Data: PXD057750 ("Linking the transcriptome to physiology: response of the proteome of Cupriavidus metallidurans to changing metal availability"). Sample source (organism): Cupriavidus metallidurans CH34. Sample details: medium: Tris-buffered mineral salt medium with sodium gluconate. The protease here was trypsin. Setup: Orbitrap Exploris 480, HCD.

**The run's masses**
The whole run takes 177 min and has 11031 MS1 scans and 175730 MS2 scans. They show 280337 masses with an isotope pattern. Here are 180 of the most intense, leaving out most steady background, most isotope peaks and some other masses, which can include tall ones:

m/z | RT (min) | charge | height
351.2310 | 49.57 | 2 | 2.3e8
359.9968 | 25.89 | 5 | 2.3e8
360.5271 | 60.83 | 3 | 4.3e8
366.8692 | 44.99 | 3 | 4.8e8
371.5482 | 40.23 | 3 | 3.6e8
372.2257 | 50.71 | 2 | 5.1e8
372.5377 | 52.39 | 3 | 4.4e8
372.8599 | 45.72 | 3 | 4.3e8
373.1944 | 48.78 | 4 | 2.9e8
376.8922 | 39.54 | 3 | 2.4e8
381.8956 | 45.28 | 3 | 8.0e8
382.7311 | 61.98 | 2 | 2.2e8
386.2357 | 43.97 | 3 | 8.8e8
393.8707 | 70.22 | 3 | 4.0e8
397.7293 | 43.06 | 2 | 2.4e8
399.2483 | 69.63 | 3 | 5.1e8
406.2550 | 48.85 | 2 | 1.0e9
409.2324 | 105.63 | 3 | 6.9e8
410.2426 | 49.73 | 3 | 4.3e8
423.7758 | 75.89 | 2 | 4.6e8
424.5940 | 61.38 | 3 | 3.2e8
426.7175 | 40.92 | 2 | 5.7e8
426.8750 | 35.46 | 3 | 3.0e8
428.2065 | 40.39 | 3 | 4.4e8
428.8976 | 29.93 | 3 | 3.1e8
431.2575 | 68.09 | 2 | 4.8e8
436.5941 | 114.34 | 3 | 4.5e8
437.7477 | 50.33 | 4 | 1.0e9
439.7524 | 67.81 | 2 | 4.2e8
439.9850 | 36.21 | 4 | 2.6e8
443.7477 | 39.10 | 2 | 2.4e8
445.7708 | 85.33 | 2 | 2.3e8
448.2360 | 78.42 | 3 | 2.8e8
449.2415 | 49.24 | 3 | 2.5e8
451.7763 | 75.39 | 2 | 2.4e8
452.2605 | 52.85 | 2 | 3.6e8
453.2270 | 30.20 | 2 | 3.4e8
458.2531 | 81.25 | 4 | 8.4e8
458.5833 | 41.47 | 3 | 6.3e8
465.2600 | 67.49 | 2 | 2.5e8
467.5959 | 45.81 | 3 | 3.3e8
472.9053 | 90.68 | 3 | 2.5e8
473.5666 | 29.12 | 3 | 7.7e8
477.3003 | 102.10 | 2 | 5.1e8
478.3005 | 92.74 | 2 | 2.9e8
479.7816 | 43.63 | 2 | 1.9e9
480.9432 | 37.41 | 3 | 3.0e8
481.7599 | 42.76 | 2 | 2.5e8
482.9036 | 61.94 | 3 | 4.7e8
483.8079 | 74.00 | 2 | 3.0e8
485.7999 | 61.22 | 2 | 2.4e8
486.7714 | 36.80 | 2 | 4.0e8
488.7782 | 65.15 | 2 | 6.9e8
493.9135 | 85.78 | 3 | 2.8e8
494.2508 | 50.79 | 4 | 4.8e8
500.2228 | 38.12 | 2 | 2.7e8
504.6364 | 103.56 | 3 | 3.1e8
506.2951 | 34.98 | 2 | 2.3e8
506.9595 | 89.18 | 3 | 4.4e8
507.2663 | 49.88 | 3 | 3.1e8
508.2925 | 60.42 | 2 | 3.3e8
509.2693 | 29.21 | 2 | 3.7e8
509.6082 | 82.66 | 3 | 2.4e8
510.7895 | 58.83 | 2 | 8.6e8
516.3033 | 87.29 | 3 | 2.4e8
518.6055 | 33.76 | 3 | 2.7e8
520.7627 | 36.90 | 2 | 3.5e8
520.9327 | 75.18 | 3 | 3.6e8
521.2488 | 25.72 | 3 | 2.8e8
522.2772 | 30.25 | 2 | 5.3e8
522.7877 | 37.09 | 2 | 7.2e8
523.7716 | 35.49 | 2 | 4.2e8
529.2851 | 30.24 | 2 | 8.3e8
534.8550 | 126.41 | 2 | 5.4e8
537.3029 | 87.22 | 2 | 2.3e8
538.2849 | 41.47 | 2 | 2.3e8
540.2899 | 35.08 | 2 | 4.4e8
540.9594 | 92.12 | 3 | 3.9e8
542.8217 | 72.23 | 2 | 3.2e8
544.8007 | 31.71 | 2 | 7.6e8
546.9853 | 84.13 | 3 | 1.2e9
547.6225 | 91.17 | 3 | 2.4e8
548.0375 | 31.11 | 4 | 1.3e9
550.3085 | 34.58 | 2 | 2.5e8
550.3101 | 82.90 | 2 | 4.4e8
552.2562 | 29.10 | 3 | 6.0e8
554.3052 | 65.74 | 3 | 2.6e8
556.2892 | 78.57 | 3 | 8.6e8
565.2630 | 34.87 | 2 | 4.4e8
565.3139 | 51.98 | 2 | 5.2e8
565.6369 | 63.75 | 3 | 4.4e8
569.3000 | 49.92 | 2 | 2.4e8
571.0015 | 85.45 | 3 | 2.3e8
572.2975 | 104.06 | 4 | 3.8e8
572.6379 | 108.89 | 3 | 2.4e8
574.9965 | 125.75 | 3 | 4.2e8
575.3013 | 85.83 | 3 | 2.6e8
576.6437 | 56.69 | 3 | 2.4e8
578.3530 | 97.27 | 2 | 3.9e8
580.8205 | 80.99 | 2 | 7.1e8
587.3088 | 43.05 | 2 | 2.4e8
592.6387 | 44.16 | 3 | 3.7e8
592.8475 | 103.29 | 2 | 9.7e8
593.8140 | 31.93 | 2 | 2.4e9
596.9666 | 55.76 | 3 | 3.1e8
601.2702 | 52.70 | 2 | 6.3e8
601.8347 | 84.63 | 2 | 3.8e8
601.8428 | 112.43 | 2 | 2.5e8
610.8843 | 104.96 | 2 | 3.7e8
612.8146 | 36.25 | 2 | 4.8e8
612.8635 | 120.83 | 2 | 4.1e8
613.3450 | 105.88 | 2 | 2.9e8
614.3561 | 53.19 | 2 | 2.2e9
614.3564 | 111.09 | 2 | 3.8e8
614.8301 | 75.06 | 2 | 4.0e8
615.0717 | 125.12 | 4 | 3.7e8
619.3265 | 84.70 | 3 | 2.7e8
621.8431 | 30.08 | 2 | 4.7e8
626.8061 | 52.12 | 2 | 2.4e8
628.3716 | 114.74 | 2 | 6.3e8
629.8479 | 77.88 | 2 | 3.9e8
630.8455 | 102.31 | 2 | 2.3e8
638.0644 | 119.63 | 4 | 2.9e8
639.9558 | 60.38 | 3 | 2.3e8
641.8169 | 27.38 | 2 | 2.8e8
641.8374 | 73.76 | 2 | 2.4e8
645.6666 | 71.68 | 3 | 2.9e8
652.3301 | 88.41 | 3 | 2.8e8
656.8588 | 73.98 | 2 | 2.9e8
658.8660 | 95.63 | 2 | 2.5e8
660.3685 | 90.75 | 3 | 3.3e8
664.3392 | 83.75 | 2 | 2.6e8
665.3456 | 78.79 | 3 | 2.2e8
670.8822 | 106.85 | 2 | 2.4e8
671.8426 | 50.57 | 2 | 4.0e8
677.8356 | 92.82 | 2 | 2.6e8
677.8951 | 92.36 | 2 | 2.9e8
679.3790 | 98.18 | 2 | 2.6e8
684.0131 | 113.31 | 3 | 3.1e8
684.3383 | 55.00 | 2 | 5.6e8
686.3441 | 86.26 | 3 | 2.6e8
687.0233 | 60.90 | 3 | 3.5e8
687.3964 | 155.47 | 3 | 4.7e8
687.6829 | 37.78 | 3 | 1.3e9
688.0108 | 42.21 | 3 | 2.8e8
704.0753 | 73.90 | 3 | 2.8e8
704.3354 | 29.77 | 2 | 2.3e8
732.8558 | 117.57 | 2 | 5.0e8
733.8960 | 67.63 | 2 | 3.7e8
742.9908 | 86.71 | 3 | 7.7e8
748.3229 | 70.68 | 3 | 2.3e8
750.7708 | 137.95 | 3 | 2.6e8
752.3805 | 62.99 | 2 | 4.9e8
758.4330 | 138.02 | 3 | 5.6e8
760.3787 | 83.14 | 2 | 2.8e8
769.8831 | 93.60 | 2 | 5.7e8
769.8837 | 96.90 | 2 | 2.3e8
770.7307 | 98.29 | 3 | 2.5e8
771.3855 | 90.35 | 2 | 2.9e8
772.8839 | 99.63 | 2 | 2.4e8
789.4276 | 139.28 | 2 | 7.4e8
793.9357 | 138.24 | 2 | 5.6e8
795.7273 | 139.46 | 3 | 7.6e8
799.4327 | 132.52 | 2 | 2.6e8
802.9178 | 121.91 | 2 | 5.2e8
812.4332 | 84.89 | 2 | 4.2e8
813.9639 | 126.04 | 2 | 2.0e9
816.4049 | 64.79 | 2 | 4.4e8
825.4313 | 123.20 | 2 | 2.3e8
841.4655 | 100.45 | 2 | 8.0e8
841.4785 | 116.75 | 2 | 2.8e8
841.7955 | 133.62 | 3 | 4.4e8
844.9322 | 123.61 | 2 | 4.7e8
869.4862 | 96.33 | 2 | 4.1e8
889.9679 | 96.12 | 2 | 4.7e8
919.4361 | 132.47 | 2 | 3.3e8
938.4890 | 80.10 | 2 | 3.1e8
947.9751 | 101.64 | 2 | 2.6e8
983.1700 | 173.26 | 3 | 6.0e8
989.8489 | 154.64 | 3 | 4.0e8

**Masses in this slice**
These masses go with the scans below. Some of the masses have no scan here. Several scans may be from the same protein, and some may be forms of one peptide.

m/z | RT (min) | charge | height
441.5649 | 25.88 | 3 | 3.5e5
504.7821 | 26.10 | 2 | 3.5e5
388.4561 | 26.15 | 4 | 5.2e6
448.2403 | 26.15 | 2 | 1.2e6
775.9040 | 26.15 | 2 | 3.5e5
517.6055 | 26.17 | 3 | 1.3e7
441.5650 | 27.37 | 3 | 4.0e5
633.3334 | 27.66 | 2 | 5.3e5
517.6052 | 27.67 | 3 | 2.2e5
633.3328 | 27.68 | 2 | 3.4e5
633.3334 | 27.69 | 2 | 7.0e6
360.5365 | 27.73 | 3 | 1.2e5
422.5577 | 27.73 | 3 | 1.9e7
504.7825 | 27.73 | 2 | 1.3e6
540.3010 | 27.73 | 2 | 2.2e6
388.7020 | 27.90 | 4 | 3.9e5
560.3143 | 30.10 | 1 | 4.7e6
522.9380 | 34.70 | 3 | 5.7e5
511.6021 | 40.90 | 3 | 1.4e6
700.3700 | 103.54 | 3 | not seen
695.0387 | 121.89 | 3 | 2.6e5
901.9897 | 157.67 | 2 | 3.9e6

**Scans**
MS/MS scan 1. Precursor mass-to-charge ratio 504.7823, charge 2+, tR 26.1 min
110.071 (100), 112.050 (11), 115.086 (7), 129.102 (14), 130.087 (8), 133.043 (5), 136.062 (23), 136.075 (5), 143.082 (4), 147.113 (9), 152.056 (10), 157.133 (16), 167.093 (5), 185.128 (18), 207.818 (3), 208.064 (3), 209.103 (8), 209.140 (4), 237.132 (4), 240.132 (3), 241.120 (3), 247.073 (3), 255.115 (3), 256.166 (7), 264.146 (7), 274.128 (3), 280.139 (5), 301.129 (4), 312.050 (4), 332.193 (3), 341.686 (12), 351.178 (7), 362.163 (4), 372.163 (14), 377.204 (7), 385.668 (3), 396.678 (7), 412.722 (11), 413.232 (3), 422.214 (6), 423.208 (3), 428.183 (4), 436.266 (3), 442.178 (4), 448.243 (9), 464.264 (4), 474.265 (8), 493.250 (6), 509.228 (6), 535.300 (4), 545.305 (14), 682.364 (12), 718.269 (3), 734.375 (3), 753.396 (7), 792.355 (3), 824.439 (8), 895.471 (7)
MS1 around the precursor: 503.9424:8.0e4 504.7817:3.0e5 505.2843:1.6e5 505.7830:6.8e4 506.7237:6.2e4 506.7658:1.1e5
First choice: IAAAHAAAGQK
How sure: very strong
Assignments: 110.071 immonium H, 115.086 int AA-CO, 129.102 y1-H2O, 130.087 y1-NH3, 143.082 int AA, 147.113 y1, 157.133 a2, 185.128 b2, 209.103 int AH, 256.166 b3, 280.139 int AAH, 332.193 y3, 341.686 y7 2+, 351.178 int AAAH, 377.204 y8 2+, 412.722 y9 2+, 436.266 a5, 448.243 y10 2+, 464.264 b5, 474.265 y5, 535.300 b6, 545.305 y6, 682.364 y7, 753.396 y8, 824.439 y9, 895.471 y10

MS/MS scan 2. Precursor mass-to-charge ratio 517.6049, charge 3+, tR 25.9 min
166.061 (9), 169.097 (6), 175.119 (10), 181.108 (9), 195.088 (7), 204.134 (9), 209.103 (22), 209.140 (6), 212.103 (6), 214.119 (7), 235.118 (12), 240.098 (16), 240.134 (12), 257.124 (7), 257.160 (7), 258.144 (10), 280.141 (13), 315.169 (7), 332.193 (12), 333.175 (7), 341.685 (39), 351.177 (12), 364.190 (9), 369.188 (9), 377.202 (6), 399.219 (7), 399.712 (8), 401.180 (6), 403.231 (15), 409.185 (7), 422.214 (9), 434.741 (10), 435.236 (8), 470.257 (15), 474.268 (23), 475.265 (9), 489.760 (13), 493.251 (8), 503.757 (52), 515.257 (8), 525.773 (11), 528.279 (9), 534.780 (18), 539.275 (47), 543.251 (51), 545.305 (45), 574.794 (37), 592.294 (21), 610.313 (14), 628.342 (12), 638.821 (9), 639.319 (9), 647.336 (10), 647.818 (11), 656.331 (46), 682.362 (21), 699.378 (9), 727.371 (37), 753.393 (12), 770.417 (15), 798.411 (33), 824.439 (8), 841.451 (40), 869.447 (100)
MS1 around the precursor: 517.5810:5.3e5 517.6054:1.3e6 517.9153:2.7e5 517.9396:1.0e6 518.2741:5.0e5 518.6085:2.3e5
Compared with scan 1, this peptide measures about 542.24 Da heavier. Shared peaks include scan 1's y3, y5, y6, y7, y7 2+, y8, y8 2+ and y9. Shifted by that mass: scan 1's b2 to 727.371 (b7 here), b3 to 798.411 (b8 here).
First choice: ERDAAIAAAHAAAGQK
How sure: very strong
Assignments: 181.108 int AH-CO, 209.103 int AH, 214.119 int AAA, 257.124 int AGQ, 257.160 y2-H2O, 258.144 y2-NH3, 280.141 int AAH, 315.169 y3-NH3, 332.193 y3, 333.175 y7-NH3 2+, 341.685 y7 2+, 351.177 int AAAH, 364.190 b7 2+, 377.202 y8 2+, 399.712 b8 2+, 401.180 b3, 403.231 y4, 474.268 y5, 503.757 b10 2+, 515.257 a5, 528.279 y6-NH3, 539.275 b11 2+, 543.251 b5, 545.305 y6, 574.794 b12 2+, 610.313 b13 2+, 628.342 a6, 638.821 b14 2+, 639.319 b14 2+ M+1, 656.331 b6, 682.362 y7, 699.378 a7, 727.371 b7, 753.393 y8, 770.417 a8, 798.411 b8, 824.439 y9, 841.451 a9, 869.447 b9

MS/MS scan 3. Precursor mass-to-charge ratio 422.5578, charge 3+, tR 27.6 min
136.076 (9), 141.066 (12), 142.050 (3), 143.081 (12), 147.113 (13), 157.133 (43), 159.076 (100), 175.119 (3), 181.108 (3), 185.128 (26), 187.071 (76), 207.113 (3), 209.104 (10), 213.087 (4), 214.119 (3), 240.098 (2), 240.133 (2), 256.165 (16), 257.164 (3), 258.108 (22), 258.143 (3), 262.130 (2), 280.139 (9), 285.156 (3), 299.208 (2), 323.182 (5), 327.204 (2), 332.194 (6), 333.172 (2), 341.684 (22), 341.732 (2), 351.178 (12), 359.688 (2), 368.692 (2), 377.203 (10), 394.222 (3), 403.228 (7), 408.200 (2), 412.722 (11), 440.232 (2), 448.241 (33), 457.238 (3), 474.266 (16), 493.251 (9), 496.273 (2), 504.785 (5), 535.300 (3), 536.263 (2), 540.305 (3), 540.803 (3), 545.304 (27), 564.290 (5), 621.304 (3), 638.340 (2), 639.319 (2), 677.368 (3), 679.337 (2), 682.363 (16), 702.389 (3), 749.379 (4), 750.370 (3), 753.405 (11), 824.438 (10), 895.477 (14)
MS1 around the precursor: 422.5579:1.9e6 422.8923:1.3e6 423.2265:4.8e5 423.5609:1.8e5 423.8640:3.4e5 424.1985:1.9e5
Against scan 1, this peptide measures about 257.10 Da heavier. The peaks in common include scan 1's y7, y7 2+, y8, y8 2+, y9, y9 2+, y10 and y10 2+.
First choice: DAAIAAAHAAAGQK
How sure: very strong
Assignments: 143.081 int AA, 147.113 y1, 157.133 int AI-CO, 159.076 a2, 181.108 int AH-CO, 185.128 int AI, 187.071 b2, 209.104 int AH, 214.119 int AAA, 240.098 b3-H2O, 256.165 int AAI, 258.108 b3, 258.143 y2-NH3, 280.139 int AAH, 327.204 int AAIA, 332.194 y3, 333.172 y7-NH3 2+, 341.684 y7 2+, 351.178 int AAAH, 368.692 y8-NH3 2+, 377.203 y8 2+, 403.228 y4, 412.722 y9 2+, 448.241 y10 2+, 457.238 y5-NH3, 474.266 y5, 496.273 y11-NH3 2+, 504.785 y11 2+, 540.305 y12 2+, 540.803 y12 2+ M+1, 545.304 y6, 682.363 y7, 753.405 y8, 824.438 y9, 895.477 y10

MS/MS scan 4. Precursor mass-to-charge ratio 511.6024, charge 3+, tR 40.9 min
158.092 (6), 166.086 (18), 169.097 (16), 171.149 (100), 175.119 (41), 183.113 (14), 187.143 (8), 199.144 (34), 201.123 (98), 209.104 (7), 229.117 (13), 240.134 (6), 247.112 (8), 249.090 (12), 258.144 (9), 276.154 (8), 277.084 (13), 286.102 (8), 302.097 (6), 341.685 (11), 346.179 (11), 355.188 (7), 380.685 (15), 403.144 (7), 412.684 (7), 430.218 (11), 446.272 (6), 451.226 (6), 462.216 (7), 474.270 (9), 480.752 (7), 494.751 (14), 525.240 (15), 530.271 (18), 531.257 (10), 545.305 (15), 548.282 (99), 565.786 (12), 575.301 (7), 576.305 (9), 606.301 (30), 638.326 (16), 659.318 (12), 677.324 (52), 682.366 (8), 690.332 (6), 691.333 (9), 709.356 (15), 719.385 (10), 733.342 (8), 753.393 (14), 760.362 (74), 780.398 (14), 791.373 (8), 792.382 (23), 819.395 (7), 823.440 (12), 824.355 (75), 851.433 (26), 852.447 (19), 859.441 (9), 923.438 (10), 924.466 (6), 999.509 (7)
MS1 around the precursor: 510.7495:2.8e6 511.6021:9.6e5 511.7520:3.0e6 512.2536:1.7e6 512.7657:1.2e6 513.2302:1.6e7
First choice: no confident match

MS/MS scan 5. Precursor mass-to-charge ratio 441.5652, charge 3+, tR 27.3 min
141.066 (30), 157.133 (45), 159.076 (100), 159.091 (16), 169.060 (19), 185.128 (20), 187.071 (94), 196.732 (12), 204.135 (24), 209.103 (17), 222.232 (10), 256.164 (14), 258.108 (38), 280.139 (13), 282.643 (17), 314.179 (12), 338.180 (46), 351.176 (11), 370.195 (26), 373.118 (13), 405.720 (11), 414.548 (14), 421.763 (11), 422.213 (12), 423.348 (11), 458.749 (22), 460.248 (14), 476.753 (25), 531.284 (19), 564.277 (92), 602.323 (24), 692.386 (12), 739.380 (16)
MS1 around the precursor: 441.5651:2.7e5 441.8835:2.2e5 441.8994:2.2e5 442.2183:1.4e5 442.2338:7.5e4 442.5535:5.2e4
First choice: none found

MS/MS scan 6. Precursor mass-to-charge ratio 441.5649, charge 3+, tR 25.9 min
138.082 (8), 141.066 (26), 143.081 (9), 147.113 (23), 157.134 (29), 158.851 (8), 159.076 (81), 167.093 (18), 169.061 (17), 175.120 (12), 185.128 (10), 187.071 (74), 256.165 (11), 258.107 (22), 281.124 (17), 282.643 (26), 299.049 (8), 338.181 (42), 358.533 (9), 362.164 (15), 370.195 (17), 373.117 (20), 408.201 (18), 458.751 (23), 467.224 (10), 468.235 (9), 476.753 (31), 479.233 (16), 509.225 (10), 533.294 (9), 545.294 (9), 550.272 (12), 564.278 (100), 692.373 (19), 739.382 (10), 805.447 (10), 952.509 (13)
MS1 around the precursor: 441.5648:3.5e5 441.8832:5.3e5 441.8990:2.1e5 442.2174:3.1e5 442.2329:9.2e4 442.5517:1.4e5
First choice: DAAIAAAH[Carbamidomethyl]AAAGQK
How sure: weak
Assignments: 147.113 y1, 159.076 a2, 169.061 b2-H2O, 187.071 b2, 256.165 int AAI, 258.107 b3, 370.195 y7 2+, 408.201 int AAAH[Carbamidomethyl], 468.235 y10-NH3 2+, 476.753 y10 2+, 533.294 y11 2+, 545.294 y6, 739.382 y7, 952.509 y10

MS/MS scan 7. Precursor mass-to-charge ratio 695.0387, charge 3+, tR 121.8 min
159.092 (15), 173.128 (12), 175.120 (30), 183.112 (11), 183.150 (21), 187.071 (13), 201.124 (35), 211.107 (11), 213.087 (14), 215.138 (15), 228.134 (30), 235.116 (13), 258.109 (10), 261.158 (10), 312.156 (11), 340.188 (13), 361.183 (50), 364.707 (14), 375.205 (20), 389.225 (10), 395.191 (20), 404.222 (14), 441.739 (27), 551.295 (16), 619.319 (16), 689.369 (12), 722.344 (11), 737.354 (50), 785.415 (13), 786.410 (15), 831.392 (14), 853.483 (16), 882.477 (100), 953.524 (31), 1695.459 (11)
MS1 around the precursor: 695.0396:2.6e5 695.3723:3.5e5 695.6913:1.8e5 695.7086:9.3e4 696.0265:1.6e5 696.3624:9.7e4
First choice: VQFIMPDVTVAPGPNSVVGR
How sure: strong
Assignments: 173.128 int VT-CO, 175.120 y1, 183.112 int VT-H2O, 201.124 int VT, 211.107 b2-NH3, 213.087 int PD, 228.134 b2, 261.158 int FI, 312.156 int PDV, 364.707 y7 2+, 375.205 b3, 441.739 y9 2+, 619.319 b5, 689.369 precursor-NH3 3+, 785.415 y8, 831.392 b7, 882.477 y9, 953.524 y10

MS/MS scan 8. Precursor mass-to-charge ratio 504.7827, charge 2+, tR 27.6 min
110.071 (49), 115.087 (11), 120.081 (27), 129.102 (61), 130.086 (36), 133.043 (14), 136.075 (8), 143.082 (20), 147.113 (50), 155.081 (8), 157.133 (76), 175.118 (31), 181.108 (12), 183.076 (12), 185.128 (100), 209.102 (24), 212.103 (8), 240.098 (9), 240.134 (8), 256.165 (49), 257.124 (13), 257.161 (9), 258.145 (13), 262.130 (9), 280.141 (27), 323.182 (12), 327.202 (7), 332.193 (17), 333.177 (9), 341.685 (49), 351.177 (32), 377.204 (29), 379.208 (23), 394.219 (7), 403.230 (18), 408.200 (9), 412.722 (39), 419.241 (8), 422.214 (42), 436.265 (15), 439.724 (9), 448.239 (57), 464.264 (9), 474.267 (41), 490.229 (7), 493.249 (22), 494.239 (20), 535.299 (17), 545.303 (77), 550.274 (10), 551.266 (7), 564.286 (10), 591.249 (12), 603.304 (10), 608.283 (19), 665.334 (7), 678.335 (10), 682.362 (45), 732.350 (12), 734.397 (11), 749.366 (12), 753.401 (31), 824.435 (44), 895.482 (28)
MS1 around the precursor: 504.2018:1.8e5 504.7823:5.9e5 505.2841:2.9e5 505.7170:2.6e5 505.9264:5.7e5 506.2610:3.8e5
The same precursor as scan 1, but 2 min later. Recurring here: that scan's y7, y7 2+, y8, y8 2+, y9, y9 2+, y10 and y10 2+.
First choice: IAAAHAAAGQK
How sure: very strong
Assignments: 110.071 immonium H, 115.087 int AA-CO, 129.102 y1-H2O, 130.086 y1-NH3, 143.082 int AA, 147.113 y1, 157.133 a2, 181.108 int AH-CO, 185.128 b2, 209.102 int AH, 256.165 b3, 257.124 int AGQ, 257.161 y2-H2O, 258.145 y2-NH3, 280.141 int AAH, 327.202 b4, 332.193 y3, 341.685 y7 2+, 351.177 int AAAH, 377.204 y8 2+, 403.230 y4, 412.722 y9 2+, 436.265 a5, 439.724 y10-NH3 2+, 448.239 y10 2+, 464.264 b5, 474.267 y5, 535.299 b6, 545.303 y6, 665.334 y7-NH3, 682.362 y7, 734.397 b9, 753.401 y8, 824.435 y9, 895.482 y10

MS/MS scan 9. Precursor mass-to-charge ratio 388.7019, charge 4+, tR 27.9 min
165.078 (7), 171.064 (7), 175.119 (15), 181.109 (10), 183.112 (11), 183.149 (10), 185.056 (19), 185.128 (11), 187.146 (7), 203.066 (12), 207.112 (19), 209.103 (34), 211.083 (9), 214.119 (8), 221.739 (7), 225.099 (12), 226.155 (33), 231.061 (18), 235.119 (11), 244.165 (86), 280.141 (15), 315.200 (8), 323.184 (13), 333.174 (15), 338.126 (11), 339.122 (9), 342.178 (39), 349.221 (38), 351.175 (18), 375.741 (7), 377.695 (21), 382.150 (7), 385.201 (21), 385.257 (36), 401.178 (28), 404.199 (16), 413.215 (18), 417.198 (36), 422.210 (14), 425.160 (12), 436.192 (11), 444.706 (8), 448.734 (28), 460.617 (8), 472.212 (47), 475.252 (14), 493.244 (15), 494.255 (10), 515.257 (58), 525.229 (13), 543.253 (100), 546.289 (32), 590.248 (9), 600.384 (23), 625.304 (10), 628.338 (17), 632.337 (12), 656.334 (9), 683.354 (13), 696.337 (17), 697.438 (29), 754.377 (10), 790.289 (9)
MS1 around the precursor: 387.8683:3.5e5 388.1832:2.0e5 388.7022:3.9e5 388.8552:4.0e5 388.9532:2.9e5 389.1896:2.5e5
Against scan 2, this peptide measures about 0.99 Da heavier. Recurring here: scan 2's b3, b5 and b6. Shifted by that mass, divided by the ion's charge: that scan's y3 to 333.174, y5 to 475.252, y6 to 546.289, y7 to 683.354, y7 2+ to 342.178.
First choice: ERDAAIAAAHAAAGQ[Deamidated]K
How sure: strong
Assignments: 214.119 int AAA, 280.141 int AAH, 333.174 y3, 342.178 y7 2+, 351.175 int AAAH, 377.695 y8 2+, 401.178 b3, 413.215 y9 2+, 448.734 y10 2+, 472.212 b4, 475.252 y5, 515.257 a5, 543.253 b5, 546.289 y6, 628.338 a6, 656.334 b6, 683.354 y7

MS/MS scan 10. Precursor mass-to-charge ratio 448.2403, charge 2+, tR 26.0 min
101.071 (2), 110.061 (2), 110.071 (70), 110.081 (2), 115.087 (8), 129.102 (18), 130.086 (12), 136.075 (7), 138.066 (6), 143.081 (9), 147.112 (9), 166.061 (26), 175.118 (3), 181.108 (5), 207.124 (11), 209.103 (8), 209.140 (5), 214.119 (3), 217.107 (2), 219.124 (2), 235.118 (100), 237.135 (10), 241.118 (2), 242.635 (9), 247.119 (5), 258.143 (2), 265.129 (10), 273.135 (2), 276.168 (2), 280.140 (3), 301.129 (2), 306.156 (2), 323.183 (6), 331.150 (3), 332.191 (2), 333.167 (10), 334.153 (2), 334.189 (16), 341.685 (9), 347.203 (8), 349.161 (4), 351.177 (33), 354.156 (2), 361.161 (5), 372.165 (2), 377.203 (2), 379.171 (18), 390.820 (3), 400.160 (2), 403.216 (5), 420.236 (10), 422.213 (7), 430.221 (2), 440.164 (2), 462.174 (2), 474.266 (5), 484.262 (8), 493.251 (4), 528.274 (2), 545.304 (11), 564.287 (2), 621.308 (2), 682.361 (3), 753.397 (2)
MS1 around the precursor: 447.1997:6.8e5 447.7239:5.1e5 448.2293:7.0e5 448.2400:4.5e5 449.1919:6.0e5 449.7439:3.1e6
Compared with scan 1, this peptide measures about 113.08 Da lighter. The peaks in common include scan 1's y1, y3, y5, y6, y7, y7 2+, y8 and y8 2+. Moved by the same mass: scan 1's b3 to 143.081 (b2 here), b5 to 351.177 (b4 here), b6 to 422.213 (b5 here).
First choice: AAAHAAAGQK
How sure: very strong
Assignments: 101.071 immonium Q, 110.071 immonium H, 115.087 a2, 129.102 y1-H2O, 130.086 y1-NH3, 143.081 b2, 147.112 y1, 214.119 b3, 258.143 y2-NH3, 280.140 int AAH, 323.183 a4, 332.191 y3, 333.167 b4-H2O, 341.685 y7 2+, 351.177 b4, 377.203 y8 2+, 422.213 b5, 474.266 y5, 493.251 b6, 528.274 y6-NH3, 545.304 y6, 564.287 b7, 621.308 b8, 682.361 y7, 753.397 y8

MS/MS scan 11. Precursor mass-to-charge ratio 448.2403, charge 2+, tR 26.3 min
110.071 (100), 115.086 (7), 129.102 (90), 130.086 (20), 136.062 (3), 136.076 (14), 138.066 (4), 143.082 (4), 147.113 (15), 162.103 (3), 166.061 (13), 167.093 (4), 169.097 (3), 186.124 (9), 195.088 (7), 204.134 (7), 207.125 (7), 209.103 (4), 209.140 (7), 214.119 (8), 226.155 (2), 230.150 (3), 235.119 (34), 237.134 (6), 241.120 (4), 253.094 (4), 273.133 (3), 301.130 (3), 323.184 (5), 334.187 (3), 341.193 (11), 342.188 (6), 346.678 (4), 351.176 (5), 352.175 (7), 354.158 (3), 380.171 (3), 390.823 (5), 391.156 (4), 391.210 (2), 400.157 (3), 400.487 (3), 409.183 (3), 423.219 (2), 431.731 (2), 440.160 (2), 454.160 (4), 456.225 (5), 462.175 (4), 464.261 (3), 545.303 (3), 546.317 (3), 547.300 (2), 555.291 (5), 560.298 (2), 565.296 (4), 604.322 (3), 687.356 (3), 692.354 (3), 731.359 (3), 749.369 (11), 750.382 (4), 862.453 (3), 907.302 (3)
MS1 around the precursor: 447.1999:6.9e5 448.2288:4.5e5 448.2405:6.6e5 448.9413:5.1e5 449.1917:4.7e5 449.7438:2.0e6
The same neutral mass and time as scan 10, whose b2, b3, b4 and y6 are here too. So this is probably the same peptide, though this scan can't settle it alone.
First choice: no peptide assigned

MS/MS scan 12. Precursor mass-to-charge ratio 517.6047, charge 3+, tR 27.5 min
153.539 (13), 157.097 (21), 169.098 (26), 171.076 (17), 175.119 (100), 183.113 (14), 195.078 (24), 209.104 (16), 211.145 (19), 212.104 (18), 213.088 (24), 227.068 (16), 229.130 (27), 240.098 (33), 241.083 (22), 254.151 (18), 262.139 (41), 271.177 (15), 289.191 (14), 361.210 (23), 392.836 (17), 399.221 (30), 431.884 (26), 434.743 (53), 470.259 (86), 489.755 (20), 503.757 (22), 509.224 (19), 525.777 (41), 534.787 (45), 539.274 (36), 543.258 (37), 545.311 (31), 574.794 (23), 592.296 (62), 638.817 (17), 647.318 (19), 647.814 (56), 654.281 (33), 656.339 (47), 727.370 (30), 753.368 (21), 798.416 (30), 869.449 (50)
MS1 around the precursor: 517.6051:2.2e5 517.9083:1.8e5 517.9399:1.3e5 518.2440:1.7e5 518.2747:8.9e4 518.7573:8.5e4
The same precursor as scan 2, but 2 min later. The peaks in common include that scan's b7, b8, b9, b10 2+, b11 2+, b12 2+, b14 2+ and y6.
First choice: ERDAAIAAAHAAAGQK
How sure: very strong
Assignments: 503.757 b10 2+, 539.274 b11 2+, 543.258 b5, 545.311 y6, 574.794 b12 2+, 638.817 b14 2+, 656.339 b6, 727.370 b7, 798.416 b8, 869.449 b9

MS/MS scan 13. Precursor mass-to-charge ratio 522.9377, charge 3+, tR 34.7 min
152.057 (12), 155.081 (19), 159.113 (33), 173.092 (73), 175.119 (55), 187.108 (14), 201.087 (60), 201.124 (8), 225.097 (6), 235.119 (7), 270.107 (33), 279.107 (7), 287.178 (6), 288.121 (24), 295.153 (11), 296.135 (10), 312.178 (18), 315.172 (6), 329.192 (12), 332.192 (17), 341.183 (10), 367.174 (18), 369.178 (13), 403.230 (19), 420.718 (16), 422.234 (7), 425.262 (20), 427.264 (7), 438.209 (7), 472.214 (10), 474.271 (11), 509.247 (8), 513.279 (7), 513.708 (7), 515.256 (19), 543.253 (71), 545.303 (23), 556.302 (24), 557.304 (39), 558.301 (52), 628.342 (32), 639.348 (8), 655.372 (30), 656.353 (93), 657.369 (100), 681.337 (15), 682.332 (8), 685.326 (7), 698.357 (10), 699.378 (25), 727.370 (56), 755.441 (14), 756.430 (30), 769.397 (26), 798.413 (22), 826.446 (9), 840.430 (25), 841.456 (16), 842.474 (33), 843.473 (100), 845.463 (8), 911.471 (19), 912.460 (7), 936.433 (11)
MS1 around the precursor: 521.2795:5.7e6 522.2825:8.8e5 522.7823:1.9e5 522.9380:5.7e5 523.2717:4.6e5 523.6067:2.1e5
Compared with scan 2, this peptide measures about 16.00 Da heavier. Recurring here: scan 2's b5, b7, b8, y3, y4, y5 and y6. Moved by the same mass: scan 2's y7 to 698.357, y8 to 769.397, y9 to 840.430.
First choice: ERDAAIAAAH[Oxidation]AAAGQK
How sure: strong
Assignments: 296.135 int AAH[Oxidation], 332.192 y3, 367.174 int AAAH[Oxidation], 403.230 y4, 420.718 y9 2+, 472.214 b4, 474.271 y5, 515.256 a5, 543.253 b5, 545.303 y6, 681.337 y7-NH3, 698.357 y7, 699.378 a7, 727.370 b7, 769.397 y8, 798.413 b8, 840.430 y9, 911.471 y10

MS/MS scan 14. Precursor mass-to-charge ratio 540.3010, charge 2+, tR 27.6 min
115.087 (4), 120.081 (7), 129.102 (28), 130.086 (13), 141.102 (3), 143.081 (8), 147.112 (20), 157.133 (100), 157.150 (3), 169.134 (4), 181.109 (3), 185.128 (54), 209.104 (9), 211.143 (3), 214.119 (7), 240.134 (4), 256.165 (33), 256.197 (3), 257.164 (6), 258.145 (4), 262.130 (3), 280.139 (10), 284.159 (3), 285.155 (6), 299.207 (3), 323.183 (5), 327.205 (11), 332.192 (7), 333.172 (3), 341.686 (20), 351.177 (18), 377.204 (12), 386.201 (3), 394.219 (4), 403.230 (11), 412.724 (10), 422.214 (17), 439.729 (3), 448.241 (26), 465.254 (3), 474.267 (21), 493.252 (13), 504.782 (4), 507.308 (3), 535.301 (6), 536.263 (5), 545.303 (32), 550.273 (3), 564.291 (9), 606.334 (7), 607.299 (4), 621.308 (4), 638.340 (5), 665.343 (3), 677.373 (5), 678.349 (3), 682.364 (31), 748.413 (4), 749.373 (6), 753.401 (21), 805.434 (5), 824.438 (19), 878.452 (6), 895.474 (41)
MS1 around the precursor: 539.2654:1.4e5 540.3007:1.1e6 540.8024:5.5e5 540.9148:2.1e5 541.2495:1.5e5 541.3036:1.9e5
Relative to scan 8, the neutral mass is about 71.04 Da heavier. The two peak together, so the shorter may have broken off the longer in the ion source. Recurring here: that scan's y7, y7 2+, y8, y8 2+, y9, y9 2+, y10 and y10 2+. Shifted by that mass: that scan's b2 to 256.165 (b3 here), b3 to 327.205 (b4 here), b5 to 535.301 (b6 here), b6 to 606.334 (b7 here), b9 to 805.434 (b10 here).
First choice: AIAAAHAAAGQK
How sure: very strong
Assignments: 115.087 int AA-CO, 129.102 y1-H2O, 130.086 y1-NH3, 143.081 int AA, 147.112 y1, 157.133 a2, 181.109 int AH-CO, 185.128 b2, 209.104 int AH, 214.119 int AAA, 256.165 b3, 258.145 y2-NH3, 280.139 int AAH, 299.207 a4, 327.205 b4, 332.192 y3, 333.172 y7-NH3 2+, 341.686 y7 2+, 351.177 int AAAH, 377.204 y8 2+, 386.201 y4-NH3, 403.230 y4, 412.724 y9 2+, 439.729 y10-NH3 2+, 448.241 y10 2+, 474.267 y5, 504.782 y11 2+, 535.301 b6, 545.303 y6, 606.334 b7, 665.343 y7-NH3, 677.373 b8, 682.364 y7, 748.413 b9, 753.401 y8, 805.434 b10, 824.438 y9, 878.452 y10-NH3, 895.474 y10

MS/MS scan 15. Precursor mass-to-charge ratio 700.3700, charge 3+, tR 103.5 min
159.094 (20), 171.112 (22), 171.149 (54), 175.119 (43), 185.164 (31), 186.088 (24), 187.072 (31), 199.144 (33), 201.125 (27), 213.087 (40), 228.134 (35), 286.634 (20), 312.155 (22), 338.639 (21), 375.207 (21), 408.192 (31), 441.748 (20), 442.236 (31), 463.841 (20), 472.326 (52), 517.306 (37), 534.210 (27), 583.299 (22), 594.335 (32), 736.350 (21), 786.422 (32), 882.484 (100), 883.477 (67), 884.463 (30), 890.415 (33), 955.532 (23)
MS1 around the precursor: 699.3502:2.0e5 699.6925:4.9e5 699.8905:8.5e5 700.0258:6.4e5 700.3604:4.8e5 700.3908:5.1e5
Relative to scan 7, this peptide measures about 15.99 Da heavier. The peaks in common include scan 7's b2, b3, y1, y9 and y9 2+.
First choice: VQFIM[Oxidation]PDVTVAPGPNSVVGR
How sure: strong
Assignments: 175.119 y1, 228.134 b2, 312.155 int PDV, 375.207 b3, 441.748 y9 2+, 517.306 y5, 882.484 y9

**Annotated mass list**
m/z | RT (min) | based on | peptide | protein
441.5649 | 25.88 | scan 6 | DAAIAAAH[Carbamidomethyl]AAAGQK (only a guess) | Uncharacterized protein (Q1LF11), if the peptide is right
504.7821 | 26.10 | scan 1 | IAAAHAAAGQK | Uncharacterized protein (Q1LF11)
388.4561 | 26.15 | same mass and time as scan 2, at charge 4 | ERDAAIAAAHAAAGQK | Uncharacterized protein (Q1LF11)
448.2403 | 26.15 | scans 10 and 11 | AAAHAAAGQK | Uncharacterized protein (Q1LF11)
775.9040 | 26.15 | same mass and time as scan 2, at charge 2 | ERDAAIAAAHAAAGQK | Uncharacterized protein (Q1LF11)
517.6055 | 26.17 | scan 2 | ERDAAIAAAHAAAGQK | Uncharacterized protein (Q1LF11)
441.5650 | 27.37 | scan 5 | no label | -
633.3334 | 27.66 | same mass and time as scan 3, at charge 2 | DAAIAAAHAAAGQK | Uncharacterized protein (Q1LF11)
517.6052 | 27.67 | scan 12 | ERDAAIAAAHAAAGQK | Uncharacterized protein (Q1LF11)
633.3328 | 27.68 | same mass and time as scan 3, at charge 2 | DAAIAAAHAAAGQK | Uncharacterized protein (Q1LF11)
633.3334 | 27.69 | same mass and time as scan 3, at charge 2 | DAAIAAAHAAAGQK | Uncharacterized protein (Q1LF11)
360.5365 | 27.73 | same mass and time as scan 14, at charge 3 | AIAAAHAAAGQK | Uncharacterized protein (Q1LF11)
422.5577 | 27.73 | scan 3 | DAAIAAAHAAAGQK | Uncharacterized protein (Q1LF11)
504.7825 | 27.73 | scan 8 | IAAAHAAAGQK | Uncharacterized protein (Q1LF11)
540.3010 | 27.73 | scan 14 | AIAAAHAAAGQK | Uncharacterized protein (Q1LF11)
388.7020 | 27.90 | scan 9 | ERDAAIAAAHAAAGQ[Deamidated]K | Uncharacterized protein (Q1LF11)
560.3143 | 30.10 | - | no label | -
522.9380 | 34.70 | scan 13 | ERDAAIAAAH[Oxidation]AAAGQK | Uncharacterized protein (Q1LF11)
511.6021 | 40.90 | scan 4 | no label | -
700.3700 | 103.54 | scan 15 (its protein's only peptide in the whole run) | VQFIM[Oxidation]PDVTVAPGPNSVVGR | sodC (rests on one peptide)
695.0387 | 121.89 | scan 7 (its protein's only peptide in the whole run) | VQFIMPDVTVAPGPNSVVGR | sodC (rests on one peptide)
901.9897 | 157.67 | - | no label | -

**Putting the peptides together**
- Scans 1, 2, 3, 8, 9, 10, 12, 13 and 14: 5 peptides of Uncharacterized protein (Rmet_4400, Q1LF11). These scans cover residues 71-86 of its 86 residues. Scan 6 may belong here too.